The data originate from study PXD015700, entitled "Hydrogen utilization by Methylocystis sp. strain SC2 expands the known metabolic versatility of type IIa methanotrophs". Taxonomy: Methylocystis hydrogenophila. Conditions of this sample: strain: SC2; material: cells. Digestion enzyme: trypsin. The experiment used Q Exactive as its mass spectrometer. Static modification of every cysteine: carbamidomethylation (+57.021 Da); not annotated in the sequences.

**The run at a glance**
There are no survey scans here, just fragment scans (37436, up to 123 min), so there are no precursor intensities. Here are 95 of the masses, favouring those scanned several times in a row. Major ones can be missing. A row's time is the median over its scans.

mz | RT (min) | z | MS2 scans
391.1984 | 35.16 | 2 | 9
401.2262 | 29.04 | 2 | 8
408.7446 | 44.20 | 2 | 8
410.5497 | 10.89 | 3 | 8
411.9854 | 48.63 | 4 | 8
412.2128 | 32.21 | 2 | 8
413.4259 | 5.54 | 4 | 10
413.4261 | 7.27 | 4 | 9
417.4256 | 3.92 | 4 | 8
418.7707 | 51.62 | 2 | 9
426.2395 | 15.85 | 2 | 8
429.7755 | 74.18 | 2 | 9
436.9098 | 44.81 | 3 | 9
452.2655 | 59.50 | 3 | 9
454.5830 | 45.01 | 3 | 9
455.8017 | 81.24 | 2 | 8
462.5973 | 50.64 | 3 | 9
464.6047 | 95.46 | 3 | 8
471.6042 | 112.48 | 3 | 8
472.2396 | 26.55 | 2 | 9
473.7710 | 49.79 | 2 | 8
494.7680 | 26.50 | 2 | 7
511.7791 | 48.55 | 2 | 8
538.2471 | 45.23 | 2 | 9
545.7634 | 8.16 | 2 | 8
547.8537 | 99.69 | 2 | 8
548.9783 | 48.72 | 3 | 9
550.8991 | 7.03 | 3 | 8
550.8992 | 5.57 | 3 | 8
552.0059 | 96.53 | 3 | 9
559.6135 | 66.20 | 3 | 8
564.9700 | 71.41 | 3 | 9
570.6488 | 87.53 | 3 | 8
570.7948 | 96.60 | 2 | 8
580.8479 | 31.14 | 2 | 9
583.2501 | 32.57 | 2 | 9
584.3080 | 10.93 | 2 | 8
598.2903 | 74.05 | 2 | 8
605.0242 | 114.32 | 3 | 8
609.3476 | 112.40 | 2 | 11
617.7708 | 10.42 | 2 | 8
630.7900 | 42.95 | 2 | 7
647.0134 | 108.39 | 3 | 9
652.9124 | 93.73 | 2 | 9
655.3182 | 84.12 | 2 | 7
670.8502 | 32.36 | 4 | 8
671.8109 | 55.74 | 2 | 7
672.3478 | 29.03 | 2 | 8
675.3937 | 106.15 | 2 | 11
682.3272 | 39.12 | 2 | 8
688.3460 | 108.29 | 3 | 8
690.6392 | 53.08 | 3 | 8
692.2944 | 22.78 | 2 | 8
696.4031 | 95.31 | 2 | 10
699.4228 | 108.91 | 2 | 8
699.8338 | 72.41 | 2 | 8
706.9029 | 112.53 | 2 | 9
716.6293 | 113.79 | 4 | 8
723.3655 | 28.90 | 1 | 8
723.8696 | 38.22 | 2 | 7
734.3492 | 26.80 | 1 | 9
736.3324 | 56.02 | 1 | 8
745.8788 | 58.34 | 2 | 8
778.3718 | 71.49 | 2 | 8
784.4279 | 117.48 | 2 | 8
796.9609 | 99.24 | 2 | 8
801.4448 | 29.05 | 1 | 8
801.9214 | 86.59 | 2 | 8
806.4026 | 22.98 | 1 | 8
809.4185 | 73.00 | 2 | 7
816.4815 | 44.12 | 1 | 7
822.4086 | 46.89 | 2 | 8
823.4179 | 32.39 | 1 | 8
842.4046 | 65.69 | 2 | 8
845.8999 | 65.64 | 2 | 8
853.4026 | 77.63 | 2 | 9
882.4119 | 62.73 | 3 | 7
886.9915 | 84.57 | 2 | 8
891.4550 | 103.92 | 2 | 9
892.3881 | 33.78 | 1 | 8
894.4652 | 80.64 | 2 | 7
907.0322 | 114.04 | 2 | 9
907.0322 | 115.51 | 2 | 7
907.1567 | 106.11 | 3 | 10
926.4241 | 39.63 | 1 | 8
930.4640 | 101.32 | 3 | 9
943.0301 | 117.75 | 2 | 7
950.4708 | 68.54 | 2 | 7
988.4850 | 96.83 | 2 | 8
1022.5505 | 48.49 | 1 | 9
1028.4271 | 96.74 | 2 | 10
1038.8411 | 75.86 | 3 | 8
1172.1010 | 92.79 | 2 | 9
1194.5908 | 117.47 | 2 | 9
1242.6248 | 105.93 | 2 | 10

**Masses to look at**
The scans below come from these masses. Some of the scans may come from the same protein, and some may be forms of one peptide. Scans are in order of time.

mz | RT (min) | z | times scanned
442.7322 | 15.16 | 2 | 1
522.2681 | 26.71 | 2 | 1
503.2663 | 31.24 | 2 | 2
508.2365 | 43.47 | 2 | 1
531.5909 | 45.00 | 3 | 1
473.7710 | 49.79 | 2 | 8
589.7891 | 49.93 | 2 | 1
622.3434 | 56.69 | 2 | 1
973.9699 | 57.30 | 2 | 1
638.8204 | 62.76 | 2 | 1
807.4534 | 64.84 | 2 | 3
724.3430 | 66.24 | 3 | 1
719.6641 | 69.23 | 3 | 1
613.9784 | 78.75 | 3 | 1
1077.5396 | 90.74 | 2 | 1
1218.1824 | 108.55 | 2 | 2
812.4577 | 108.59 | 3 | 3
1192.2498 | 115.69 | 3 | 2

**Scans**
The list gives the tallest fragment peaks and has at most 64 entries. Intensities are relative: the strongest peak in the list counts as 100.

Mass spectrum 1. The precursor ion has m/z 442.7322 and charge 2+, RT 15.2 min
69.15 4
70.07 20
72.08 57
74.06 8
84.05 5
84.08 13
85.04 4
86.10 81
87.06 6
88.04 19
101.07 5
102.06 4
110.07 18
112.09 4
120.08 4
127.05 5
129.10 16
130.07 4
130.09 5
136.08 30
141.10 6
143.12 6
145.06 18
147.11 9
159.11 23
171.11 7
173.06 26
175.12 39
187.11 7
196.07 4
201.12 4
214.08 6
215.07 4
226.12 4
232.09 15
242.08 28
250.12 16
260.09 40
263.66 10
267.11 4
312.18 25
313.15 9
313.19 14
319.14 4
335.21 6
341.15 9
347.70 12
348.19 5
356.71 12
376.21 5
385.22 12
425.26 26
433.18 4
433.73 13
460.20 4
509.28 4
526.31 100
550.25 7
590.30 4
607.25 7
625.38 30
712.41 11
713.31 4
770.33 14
Identified fragments:
526.31,y4
86.10,imm L/I
72.08,imm V
260.09,b3
175.12,y1
625.38,y5
242.08,b3-H2O
173.06,b2
425.26,y3
312.18,y2
159.11,internal-SV-CO
88.04,a1
110.07,imm H
145.06,a2
232.09,a3
313.19,y5²⁺
433.73,precursor-H2O²⁺
385.22,y7²⁺
356.71,y6²⁺
347.70,y6-H2O²⁺
712.41,y6
263.66,y4²⁺
341.15,b4-H2O
74.06,imm T
187.11,internal-SV
348.19,y6-NH3²⁺
376.21,y7-H2O²⁺
201.12,internal-VT
112.09,imm R-NH3
460.20,b5
509.28,y4-NH3
Rank 1: DGSVTIHR (high)

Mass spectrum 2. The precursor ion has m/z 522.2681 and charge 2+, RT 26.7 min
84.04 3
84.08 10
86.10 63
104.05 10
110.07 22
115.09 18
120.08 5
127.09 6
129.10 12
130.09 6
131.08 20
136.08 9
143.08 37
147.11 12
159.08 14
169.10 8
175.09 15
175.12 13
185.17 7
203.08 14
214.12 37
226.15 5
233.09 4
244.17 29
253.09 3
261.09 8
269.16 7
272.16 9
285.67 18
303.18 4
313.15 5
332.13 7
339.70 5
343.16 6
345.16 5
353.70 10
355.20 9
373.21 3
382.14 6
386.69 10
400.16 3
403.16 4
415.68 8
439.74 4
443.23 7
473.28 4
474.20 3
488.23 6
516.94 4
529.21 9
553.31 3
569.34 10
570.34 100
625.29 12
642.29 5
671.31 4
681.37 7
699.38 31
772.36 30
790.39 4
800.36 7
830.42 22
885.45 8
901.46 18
Identified fragments:
570.34,y5
143.08,b2
214.12,b3
699.38,y6
830.42,y7
901.46,y8
285.67,y5²⁺
115.09,a2
175.09,internal-AM-CO
203.08,internal-AM
175.12,y1
104.05,imm M
261.09,internal-ME
169.10,internal-PA
332.13,internal-AME
681.37,y6-H2O
642.29,b7
345.16,b4
473.28,y4
403.16,internal-AAME
303.18,y2
233.09,internal-ME-CO
474.20,b5
553.31,y5-NH3
84.04,imm E-H2O
Rank 1: AAAMEPAVQR (high)

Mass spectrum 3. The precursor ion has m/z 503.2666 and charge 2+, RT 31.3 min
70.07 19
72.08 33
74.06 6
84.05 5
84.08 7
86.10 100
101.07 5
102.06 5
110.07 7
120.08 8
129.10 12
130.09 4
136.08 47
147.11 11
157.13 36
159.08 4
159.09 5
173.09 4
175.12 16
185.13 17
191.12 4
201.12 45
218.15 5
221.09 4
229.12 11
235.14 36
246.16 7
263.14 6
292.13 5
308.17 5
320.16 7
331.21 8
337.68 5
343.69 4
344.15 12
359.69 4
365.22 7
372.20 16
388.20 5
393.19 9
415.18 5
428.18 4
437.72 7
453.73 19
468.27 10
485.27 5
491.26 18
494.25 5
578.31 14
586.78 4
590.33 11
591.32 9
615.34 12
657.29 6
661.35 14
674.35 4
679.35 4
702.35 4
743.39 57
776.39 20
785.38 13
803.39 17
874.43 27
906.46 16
Identified fragments:
743.39,y7
136.08,imm Y
235.14,a2
72.08,imm V
453.73,y8²⁺
372.20,y7²⁺
906.46,y8
175.12,y1
615.34,y5
468.27,y4
120.08,imm F
331.21,y3
110.07,imm H
320.16,b3
263.14,b2
308.17,y5²⁺
292.13,internal-YGA
343.69,y6²⁺
Rank 1: VYGAFHGVR (high)

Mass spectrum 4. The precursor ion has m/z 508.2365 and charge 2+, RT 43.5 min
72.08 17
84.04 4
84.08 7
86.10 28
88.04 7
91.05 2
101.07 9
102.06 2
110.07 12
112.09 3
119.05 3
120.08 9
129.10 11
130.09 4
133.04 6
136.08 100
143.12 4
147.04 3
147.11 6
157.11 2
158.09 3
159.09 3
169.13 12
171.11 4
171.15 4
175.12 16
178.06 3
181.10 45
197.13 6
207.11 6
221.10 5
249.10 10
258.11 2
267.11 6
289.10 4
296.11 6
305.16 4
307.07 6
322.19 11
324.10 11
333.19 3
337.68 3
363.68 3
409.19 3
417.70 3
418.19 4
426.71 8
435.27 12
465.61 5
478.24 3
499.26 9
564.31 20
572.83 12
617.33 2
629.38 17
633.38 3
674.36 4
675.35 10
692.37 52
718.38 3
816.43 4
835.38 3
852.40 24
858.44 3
Identified fragments:
136.08,imm Y
692.37,y5
86.10,imm L/I
852.40,y6
564.31,y4
175.12,y1
435.27,y3
324.10,b2
322.19,y2
675.35,y5-NH3
120.08,imm F
101.07,imm Q
426.71,y6²⁺
296.11,a2
133.04,imm C(cam)
674.36,y5-H2O
84.04,imm E-H2O
289.10,internal-CQ
305.16,y2-NH3
418.19,y6-NH3²⁺
112.09,imm R-NH3
417.70,y6-H2O²⁺
158.09,y1-NH3
835.38,y6-NH3
337.68,y5-H2O²⁺
102.06,imm E
157.11,y1-H2O
258.11,internal-QE
Rank 1: YCQEIFR (high)

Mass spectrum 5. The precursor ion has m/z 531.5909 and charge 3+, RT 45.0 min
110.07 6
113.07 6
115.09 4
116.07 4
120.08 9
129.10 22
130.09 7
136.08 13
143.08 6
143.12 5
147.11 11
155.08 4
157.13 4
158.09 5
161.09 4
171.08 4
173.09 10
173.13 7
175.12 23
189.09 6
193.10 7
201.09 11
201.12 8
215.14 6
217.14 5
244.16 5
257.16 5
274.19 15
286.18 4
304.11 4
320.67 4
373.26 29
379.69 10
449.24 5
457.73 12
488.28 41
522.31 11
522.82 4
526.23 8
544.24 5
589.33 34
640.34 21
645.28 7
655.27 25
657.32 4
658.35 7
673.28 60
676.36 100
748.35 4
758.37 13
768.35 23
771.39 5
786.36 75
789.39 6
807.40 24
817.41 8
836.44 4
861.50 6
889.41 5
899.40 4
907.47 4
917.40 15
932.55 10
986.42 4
Identified fragments:
676.36,y6
786.36,b6
673.28,b5
488.28,y4
589.33,y5
373.26,y3
655.27,b5-H2O
807.40,y7
768.35,b6-H2O
175.12,y1
274.19,y2
917.40,b7
758.37,a6
526.23,b4-H2O
645.28,a5
658.35,y6-H2O
189.09,internal-ST
789.39,y7-H2O
889.41,a7
257.16,y2-NH3
544.24,b4
158.09,y1-NH3
986.42,b8-H2O
899.40,b7-H2O
171.08,internal-ST-H2O
304.11,internal-STD
161.09,internal-ST-CO
Rank 1: EEREELMSTDVVR (high)

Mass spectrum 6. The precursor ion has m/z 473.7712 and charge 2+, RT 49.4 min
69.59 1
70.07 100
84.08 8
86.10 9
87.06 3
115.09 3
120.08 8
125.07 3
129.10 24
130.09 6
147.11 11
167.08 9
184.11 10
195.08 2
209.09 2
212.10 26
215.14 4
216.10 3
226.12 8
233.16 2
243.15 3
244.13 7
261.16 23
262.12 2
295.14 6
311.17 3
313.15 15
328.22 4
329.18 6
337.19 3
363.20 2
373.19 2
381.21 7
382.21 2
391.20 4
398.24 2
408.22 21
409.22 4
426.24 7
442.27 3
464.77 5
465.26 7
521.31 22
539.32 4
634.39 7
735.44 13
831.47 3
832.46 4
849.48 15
Identified fragments: none
Rank 1: unidentified

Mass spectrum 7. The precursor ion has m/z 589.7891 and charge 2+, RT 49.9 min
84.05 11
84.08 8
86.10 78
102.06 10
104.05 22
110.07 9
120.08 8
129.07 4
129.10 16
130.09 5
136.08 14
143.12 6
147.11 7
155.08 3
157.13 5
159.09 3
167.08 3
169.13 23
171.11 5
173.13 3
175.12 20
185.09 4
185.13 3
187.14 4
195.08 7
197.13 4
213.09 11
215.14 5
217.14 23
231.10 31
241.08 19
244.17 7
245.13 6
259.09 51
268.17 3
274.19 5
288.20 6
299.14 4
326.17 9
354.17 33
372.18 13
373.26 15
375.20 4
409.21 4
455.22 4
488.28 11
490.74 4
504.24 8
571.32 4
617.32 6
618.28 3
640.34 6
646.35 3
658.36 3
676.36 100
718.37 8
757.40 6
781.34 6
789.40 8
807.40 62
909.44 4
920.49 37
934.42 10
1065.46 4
Compared with scan 5, this peptide measures about 414.19 Da lighter. The peaks in common include scan 5's y1, y2, y3, y4, y6 and y7. Shifted by that mass: that scan's b5 to 259.09 (b2 here), b6 to 372.18 (b3 here).
Identified fragments:
676.36,y6
86.10,imm L/I
807.40,y7
259.09,b2
920.49,y8
354.17,b3-H2O
231.10,a2
217.14,internal-LM-CO
104.05,imm M
175.12,y1
241.08,b2-H2O
373.26,y3
372.18,b3
84.05,imm E-H2O
488.28,y4
102.06,a1
789.40,y7-H2O
245.13,internal-LM
274.19,y2
571.32,y5-H2O
Rank 1: EELMSTDVVR (high)

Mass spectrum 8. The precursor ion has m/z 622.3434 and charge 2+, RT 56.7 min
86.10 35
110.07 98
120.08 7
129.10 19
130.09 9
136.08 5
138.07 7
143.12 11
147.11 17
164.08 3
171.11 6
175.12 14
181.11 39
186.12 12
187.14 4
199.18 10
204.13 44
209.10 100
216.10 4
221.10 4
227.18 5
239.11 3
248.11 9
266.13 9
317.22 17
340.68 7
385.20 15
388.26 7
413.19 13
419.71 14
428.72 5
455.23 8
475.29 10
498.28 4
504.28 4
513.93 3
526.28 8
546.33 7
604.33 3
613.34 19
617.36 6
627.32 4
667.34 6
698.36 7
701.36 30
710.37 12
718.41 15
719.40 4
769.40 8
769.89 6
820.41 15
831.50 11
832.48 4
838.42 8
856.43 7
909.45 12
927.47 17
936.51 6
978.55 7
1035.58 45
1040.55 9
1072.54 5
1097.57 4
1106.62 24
Identified fragments:
209.10,b2
110.07,imm H
1035.58,y11
204.13,y2
181.11,a2
86.10,imm L/I
1106.62,y12
613.34,precursor-H2O²⁺
129.10,y1-H2O
927.47,b10
147.11,y1
317.22,y3
718.41,y8
385.20,b8²⁺
419.71,b9-H2O²⁺
413.19,b4
909.45,b10-H2O
186.12,y2-H2O
831.50,y9
143.12,internal-LG-CO
475.29,y5
248.11,b3-H2O
266.13,b3
1040.55,b11
130.09,y1-NH3
526.28,b5
769.40,b8
455.23,b10-H2O²⁺
838.42,b9-H2O
388.26,y4
120.08,imm F
546.33,y6
978.55,y10
856.43,b9
698.36,b7
340.68,b7-H2O²⁺
171.11,internal-LG
617.36,y7
428.72,b9²⁺
498.28,a5
1097.57,b12
627.32,b6
Rank 1: HAGFLTAASALGK (high)

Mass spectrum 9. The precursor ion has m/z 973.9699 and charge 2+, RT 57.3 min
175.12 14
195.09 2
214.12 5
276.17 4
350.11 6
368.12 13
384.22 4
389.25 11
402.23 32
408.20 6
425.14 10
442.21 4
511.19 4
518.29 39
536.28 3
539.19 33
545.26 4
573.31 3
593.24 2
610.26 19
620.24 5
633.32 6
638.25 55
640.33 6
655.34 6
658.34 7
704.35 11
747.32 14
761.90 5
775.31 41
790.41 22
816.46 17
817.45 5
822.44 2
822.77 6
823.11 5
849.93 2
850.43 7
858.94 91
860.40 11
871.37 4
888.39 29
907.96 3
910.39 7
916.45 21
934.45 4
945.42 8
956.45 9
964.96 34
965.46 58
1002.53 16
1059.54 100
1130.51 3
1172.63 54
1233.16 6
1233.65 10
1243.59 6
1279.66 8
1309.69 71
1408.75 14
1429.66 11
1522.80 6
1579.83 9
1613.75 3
Identified fragments:
1059.54,y11
858.94,y17²⁺
1309.69,y13
965.46,precursor-NH3²⁺
638.25,b6
1172.63,y12
775.31,b7
518.29,y4
964.96,precursor-H2O²⁺
539.19,b5
888.39,b8
790.41,y16²⁺
916.45,y18²⁺
610.26,a6
1002.53,y10
1408.75,y14
175.12,y1
747.32,a7
368.12,b3
860.40,a8
389.25,y3
704.35,y6
425.14,b4
1579.83,y16
945.42,b9
850.43,y17-NH3²⁺
408.20,internal-HGNV
1243.59,b13
350.11,b3-H2O
1522.80,y15
655.34,y13²⁺
633.32,y5
214.12,internal-NV
620.24,b6-H2O
761.90,y15²⁺
817.45,y7
276.17,y2
511.19,a5
871.37,b8-NH3
849.93,y17-H2O²⁺
195.09,internal-HG
Rank 1: DDHGNVHLGGGALADELTR (high)

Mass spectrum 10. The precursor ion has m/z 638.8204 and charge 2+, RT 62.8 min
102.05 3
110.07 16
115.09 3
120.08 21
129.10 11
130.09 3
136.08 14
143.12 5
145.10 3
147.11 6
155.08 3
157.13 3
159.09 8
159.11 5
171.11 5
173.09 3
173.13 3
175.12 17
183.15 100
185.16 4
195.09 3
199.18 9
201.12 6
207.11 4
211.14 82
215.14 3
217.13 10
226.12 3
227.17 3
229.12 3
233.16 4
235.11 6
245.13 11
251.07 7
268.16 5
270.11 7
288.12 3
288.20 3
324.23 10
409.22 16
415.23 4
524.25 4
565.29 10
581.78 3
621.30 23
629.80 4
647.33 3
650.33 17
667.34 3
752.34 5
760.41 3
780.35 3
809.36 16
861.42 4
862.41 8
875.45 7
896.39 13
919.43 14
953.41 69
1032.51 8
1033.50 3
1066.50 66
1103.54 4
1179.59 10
Identified fragments:
183.15,a2
211.14,b2
953.41,y9
1066.50,y10
621.30,y5
175.12,y1
809.36,y7
409.22,y3
136.08,imm Y
896.39,y8
1179.59,y11
324.23,b3
199.18,internal-LL-CO
235.11,internal-AY
143.12,internal-LG-CO
171.11,internal-LG
752.34,y6
524.25,y4
207.11,internal-AY-CO
227.17,internal-LL
581.78,y11-NH3²⁺
Rank 1: PLLGSGMPDAYR (high)

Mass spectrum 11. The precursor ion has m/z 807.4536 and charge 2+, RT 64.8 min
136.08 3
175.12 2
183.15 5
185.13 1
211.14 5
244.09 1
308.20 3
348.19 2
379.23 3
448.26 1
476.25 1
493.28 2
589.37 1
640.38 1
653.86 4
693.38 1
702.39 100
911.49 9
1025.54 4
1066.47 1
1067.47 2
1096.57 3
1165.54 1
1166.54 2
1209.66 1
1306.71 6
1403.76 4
Identified fragments:
702.39,y14²⁺
911.49,y9
1306.71,y13
183.15,a2
211.14,b2
1025.54,y10
653.86,y13²⁺
1403.76,y14
1096.57,y11
308.20,b3
379.23,internal-PPLA
493.28,internal-PPLAN
175.12,y1
640.38,y6
185.13,internal-LA
693.38,y14-H2O²⁺
1209.66,y12
589.37,b6
Rank 1: PLPPLANPSSPVTPAR (high)

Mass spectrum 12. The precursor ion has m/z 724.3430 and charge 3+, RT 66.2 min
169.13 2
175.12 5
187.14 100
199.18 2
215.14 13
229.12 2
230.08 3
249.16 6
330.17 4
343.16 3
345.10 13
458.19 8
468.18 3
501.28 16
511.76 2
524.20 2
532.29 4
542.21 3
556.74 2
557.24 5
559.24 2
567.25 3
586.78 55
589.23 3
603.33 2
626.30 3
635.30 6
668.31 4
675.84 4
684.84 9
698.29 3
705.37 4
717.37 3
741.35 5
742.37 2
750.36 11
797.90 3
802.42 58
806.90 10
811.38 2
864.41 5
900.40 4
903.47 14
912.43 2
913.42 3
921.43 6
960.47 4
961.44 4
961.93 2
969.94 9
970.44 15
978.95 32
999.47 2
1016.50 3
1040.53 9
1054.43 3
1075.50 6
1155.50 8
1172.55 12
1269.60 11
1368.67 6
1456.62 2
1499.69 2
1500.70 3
Identified fragments:
187.14,a2
802.42,y8
978.95,y18²⁺
501.28,y5
970.44,y18-NH3²⁺
903.47,y9
215.14,b2
345.10,internal-DND
750.36,y14²⁺
1269.60,y12
806.90,y15²⁺
969.94,y18-H2O²⁺
1040.53,y10
684.84,y13²⁺
458.19,internal-IDND
635.30,y12²⁺
1368.67,y13
921.43,y17²⁺
175.12,y1
864.41,y16²⁺
741.35,y14-H2O²⁺
705.37,y7
330.17,b3
675.84,y13-H2O²⁺
542.21,b5-NH3
626.30,y12-H2O²⁺
797.90,y15-H2O²⁺
230.08,internal-DN
468.18,internal-NDHT
343.16,internal-IDN
1500.70,y14 iso1
511.76,y10-H2O²⁺
559.24,b5
229.12,internal-ID
912.43,y17-H2O²⁺
1499.69,y14
Rank 1: TIDNDLMVNDHTPGFPSAAR (high)

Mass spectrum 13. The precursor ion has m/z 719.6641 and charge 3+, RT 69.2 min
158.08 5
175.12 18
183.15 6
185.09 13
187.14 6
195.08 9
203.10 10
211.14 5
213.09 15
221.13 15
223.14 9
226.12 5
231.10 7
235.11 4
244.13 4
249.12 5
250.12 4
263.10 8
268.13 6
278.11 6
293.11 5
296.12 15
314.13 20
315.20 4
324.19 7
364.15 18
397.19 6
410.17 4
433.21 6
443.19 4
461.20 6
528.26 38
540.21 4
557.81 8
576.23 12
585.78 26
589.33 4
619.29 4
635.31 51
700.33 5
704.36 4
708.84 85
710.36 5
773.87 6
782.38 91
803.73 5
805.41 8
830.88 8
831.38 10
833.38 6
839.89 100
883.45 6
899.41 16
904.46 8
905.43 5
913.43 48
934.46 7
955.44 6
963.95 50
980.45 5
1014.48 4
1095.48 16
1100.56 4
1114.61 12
Identified fragments: none
Rank 1: no peptide assigned

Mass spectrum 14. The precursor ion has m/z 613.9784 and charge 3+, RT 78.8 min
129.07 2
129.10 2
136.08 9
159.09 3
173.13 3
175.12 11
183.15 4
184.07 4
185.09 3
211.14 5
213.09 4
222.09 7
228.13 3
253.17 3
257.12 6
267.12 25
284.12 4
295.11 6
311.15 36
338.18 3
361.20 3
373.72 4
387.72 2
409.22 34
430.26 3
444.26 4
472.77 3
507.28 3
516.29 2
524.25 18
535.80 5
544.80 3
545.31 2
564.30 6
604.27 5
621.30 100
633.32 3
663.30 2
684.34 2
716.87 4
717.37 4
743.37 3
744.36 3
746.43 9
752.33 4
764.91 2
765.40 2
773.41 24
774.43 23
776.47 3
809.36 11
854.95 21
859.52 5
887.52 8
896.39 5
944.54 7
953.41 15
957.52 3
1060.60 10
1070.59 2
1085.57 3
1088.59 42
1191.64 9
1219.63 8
Against scan 10, the neutral mass is about 563.29 Da heavier. Shared peaks include scan 10's y1, y3, y4, y5, y6, y7, y8 and y9. Shifted by that mass: that scan's b2 to 774.43 (b6 here), b3 to 887.52 (b7 here).
Identified fragments:
621.30,y5
1088.59,b10
311.15,y5²⁺
409.22,y3
267.12,a2
773.41,y14²⁺
774.43,b6
854.95,y15²⁺
524.25,y4
953.41,y9
175.12,y1
809.36,y7
1060.60,a10
136.08,imm Y
1191.64,a11
887.52,b7
1219.63,b11
944.54,b8
295.11,b2
564.30,b4
896.39,y8
211.14,internal-PL
535.80,b10-H2O²⁺
604.27,y5-NH3
859.52,a7
444.26,b7²⁺
717.37,y13²⁺ iso1
752.33,y6
183.15,internal-PL-CO
716.87,y13²⁺
213.09,internal-PD
284.12,internal-PDA
743.37,b14-NH3²⁺
507.28,b9-H2O²⁺
185.09,internal-PD-CO
544.80,b10²⁺
472.77,b8²⁺
338.18,y2
1070.59,b10-H2O
387.72,b6²⁺
516.29,b9²⁺
Rank 1: MYLRPLLGSGMPDAYR (high)

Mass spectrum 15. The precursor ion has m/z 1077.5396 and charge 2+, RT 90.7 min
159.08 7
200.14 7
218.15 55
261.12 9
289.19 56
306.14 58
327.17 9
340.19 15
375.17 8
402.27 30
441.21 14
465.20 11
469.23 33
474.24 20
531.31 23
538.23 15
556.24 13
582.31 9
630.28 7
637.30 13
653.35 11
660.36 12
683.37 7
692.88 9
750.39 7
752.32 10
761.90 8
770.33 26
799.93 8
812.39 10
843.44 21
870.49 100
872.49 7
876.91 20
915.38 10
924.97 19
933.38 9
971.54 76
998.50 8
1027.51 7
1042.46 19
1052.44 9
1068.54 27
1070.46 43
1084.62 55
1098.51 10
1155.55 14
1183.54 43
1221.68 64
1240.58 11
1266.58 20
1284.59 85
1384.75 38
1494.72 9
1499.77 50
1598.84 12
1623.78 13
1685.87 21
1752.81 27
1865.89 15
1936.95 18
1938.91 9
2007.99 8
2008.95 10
Identified fragments:
870.49,y8
1284.59,b11
971.54,y9
1221.68,y11
306.14,b3
289.19,y3
1084.62,y10
218.15,y2
1499.77,y13
1183.54,b10
1070.46,b9
1384.75,y12
469.23,internal-PLEQ[+0.9840]
402.27,y4
1068.54,precursor-H2O²⁺
1752.81,b15
770.33,b7
531.31,y5
843.44,y15²⁺
1685.87,y15
876.91,b15²⁺
1266.58,b11-H2O
924.97,y16²⁺
1042.46,a9
340.19,internal-PLE
538.23,b5-H2O
1865.89,b16
1155.55,a10
556.24,b5
637.30,b6-H2O
1623.78,b14
660.36,y6
1598.84,y14
465.20,internal-YSVD
653.35,internal-PLEQ[+0.9840]IA
752.32,b7-H2O
812.39,b14²⁺
692.88,y12²⁺
1494.72,b13
582.31,internal-PLEQ[+0.9840]I
1052.44,b9-H2O
799.93,y14²⁺
998.50,y17²⁺
750.39,y13²⁺
159.08,b2
200.14,y2-H2O
Rank 1: TGFYSVDYHLTPLEQ[+0.9840]IAAK (high)

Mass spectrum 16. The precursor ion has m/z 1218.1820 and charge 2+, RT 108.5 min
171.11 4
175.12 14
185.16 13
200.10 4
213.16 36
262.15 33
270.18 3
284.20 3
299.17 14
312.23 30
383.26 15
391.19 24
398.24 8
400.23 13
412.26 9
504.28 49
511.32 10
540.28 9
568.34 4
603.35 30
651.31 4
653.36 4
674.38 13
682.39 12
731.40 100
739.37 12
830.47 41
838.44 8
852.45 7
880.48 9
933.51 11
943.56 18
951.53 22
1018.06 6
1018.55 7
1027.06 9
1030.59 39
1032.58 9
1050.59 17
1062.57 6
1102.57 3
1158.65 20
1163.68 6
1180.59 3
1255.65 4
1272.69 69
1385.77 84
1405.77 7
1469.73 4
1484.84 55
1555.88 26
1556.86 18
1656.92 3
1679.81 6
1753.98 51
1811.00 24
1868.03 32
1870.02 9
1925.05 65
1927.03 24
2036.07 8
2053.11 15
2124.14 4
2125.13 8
Identified fragments:
731.40,y7
1385.77,y13
1272.69,y12
1925.05,y20
1484.84,y14
1753.98,y17
504.28,y4
830.47,y8
1030.59,y10
213.16,b2
262.15,y2
1868.03,y19
603.35,y5
312.23,b3
1555.88,y15
391.19,y3
1811.00,y18
951.53,b11
1158.65,y11
943.56,y9
1050.59,b12
2053.11,y21
383.26,b4
299.17,internal-VAQ
175.12,y1
674.38,y6
185.16,a2
682.39,b8
933.51,b11-H2O
511.32,b5
412.26,internal-LVAQ
880.48,b10
1032.58,b12-H2O
1027.06,y21²⁺
398.24,internal-AVIN
2125.13,y22 iso1
2036.07,y21-NH3
1018.55,y21-NH3²⁺
1405.77,b15
1018.06,y21-H2O²⁺
1062.57,y22²⁺
1163.68,b13
171.11,internal-VA
568.34,b6
1255.65,y12-NH3
200.10,internal-AQ
2124.14,y22
1656.92,y16
284.20,internal-LVA
270.18,internal-LVG
Rank 1: VLVAQGGGPTAVINQSLVGAVLESR (high)

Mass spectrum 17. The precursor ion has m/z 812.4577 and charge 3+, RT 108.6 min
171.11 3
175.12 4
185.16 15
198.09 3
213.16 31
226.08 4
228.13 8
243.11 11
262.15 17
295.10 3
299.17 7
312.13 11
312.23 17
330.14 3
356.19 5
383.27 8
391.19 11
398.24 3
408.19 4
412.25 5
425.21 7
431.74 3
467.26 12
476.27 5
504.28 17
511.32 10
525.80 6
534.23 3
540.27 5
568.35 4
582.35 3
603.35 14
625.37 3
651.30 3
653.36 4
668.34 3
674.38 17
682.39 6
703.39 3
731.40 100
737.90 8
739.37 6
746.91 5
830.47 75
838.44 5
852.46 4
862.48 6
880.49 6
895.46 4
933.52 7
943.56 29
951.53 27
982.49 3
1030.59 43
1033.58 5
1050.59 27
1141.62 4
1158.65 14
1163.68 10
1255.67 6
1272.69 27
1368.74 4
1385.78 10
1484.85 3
The same neutral mass as scan 16, at another charge and at about the same time. The peaks in common include scan 16's y7, y8, y9, y10, y11, y12, y13 and y14.
Identified fragments:
731.40,y7
830.47,y8
1030.59,y10
213.16,b2
943.56,y9
1050.59,b12
1272.69,y12
951.53,b11
674.38,y6
504.28,y4
262.15,y2
312.23,b3
185.16,a2
603.35,y5
1158.65,y11
312.13,internal-NQS-H2O
391.19,y3
243.11,internal-NQ
1385.78,y13
1163.68,b13
511.32,b5
383.27,b4
228.13,internal-IN
933.52,b11-H2O
299.17,internal-VAQ
1255.67,y12-NH3
682.39,b8
880.49,b10
862.48,b10-H2O
356.19,internal-INQ
412.25,internal-LVAQ
175.12,y1
1141.62,y11-NH3
1368.74,y13-NH3
568.35,b6
625.37,b7
398.24,internal-AVIN
330.14,internal-NQS
171.11,internal-VA
1484.85,y14
Rank 1: VLVAQGGGPTAVINQSLVGAVLESR (high)

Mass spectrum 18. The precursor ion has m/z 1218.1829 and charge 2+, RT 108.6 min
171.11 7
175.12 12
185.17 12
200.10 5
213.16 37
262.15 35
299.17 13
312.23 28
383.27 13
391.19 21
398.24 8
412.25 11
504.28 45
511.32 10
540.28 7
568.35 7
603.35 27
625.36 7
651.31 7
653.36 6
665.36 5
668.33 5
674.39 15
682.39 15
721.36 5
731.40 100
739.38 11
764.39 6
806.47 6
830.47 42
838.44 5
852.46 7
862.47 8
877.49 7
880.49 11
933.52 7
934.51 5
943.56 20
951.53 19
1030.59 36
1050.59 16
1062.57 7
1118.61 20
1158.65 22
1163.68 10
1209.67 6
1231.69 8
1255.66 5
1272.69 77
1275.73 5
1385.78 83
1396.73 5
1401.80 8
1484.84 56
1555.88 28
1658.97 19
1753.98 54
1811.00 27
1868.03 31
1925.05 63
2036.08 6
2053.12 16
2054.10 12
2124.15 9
Same neutral mass as scan 17, in a different charge state and at about the same time. The peaks in common include scan 17's y7, y8, y9, y10, y11, y12, y13 and y14.
Identified fragments:
731.40,y7
1385.78,y13
1272.69,y12
1925.05,y20
1484.84,y14
1753.98,y17
504.28,y4
830.47,y8
213.16,b2
1030.59,y10
262.15,y2
1868.03,y19
312.23,b3
1555.88,y15
603.35,y5
1811.00,y18
1158.65,y11
391.19,y3
943.56,y9
951.53,b11
1050.59,b12
674.39,y6
682.39,b8
299.17,internal-VAQ
383.27,b4
185.17,a2
175.12,y1
412.25,internal-LVAQ
880.49,b10
511.32,b5
1163.68,b13
2124.15,y22
398.24,internal-AVIN
862.47,b10-H2O
933.52,b11-H2O
171.11,internal-VA
625.36,b7
1062.57,y22²⁺
568.35,b6
877.49,y17²⁺
2036.08,y21-NH3
1209.67,precursor-NH3²⁺
200.10,internal-AQ
665.36,b8-NH3
1255.66,y12-NH3
Rank 1: VLVAQGGGPTAVINQSLVGAVLESR (high)

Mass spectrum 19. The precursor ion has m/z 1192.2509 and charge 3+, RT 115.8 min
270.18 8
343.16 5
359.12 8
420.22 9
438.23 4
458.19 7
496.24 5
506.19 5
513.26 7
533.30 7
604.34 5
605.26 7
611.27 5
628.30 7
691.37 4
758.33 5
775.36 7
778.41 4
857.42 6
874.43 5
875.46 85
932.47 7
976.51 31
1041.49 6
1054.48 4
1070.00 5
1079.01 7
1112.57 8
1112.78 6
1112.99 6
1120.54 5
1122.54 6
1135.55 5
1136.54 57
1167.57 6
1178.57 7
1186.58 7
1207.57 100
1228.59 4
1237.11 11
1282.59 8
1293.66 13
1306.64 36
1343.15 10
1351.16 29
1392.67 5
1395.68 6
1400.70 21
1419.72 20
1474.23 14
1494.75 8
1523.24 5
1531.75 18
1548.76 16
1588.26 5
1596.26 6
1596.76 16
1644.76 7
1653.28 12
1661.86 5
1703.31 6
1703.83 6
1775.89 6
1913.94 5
Identified fragments:
1207.57,y12
875.46,y9
1136.54,y11
1306.64,y13
976.51,y10
1351.16,y25²⁺
1400.70,y26²⁺
1419.72,y14
1531.75,y28²⁺
1596.76,y29²⁺ iso1
1548.76,y15
1474.23,y27²⁺
1293.66,y24²⁺
1653.28,y30²⁺
1237.11,y23²⁺
420.22,y4
270.18,b3
359.12,internal-NED
513.26,b5
775.36,b7
533.30,y5
1644.76,b15-H2O
628.30,b6
458.19,internal-VNED
1186.58,y22²⁺
1775.89,y17
1596.26,y29²⁺
1122.54,y21²⁺
857.42,b8-NH3
874.43,b8
611.27,b6-NH3
1661.86,y16
506.19,internal-NEDF
604.34,y6
343.16,internal-VNE
758.33,b7-NH3
1070.00,b19-NH3²⁺
1135.55,y31³⁺
1523.24,y28-NH3²⁺
496.24,b5-NH3
778.41,y8
438.23,y9²⁺
1228.59,y23-NH3²⁺
691.37,y7
Rank 1: GIVNEDFVDLTQETTHNLELVACTPSSALGSTR (high)

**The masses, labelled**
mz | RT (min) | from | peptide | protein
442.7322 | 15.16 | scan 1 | DGSVTIHR | pfp
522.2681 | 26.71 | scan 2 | AAAMEPAVQR | Penicillin-insensitive murein endopeptidase (A0A3G8M7E7)
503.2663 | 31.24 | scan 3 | VYGAFHGVR | pfp
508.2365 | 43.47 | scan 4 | YCQEIFR | pfp
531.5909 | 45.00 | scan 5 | EEREELMSTDVVR | Penicillin-insensitive murein endopeptidase (A0A3G8M7E7)
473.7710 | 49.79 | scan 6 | unlabelled | -
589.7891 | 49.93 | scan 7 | EELMSTDVVR | Penicillin-insensitive murein endopeptidase (A0A3G8M7E7)
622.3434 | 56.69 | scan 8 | HAGFLTAASALGK | pfp
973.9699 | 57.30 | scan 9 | DDHGNVHLGGGALADELTR | pfp
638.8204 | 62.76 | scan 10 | PLLGSGMPDAYR | pfp
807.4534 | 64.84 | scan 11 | PLPPLANPSSPVTPAR | Penicillin-insensitive murein endopeptidase (A0A3G8M7E7)
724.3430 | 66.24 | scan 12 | TIDNDLMVNDHTPGFPSAAR | pfp
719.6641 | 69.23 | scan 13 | unlabelled | -
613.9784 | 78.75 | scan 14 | MYLRPLLGSGMPDAYR | pfp
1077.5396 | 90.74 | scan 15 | TGFYSVDYHLTPLEQ[+0.9840]IAAK | a variant or close relative of pfp
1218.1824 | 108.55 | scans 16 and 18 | VLVAQGGGPTAVINQSLVGAVLESR | pfp
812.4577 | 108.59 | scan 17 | VLVAQGGGPTAVINQSLVGAVLESR | pfp
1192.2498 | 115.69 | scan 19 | GIVNEDFVDLTQETTHNLELVACTPSSALGSTR | pfp

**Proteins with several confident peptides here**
- Scans 1, 3, 4, 8, 9, 10, 12, 14, 15, 16, 17, 18 and 19: 11 peptides of Pyrophosphate--fructose 6-phosphate 1-phosphotransferase (pfp, A0ABX6EL37, Methylocystis rosea) or of its close relatives.
- Scans 2, 5, 7 and 11: 4 peptides of Penicillin-insensitive murein endopeptidase (EHO51_14880, A0A3G8M7E7, Methylocystis rosea). These scans cover residues 47-62, 177-189 and 210-219 of its 318 residues.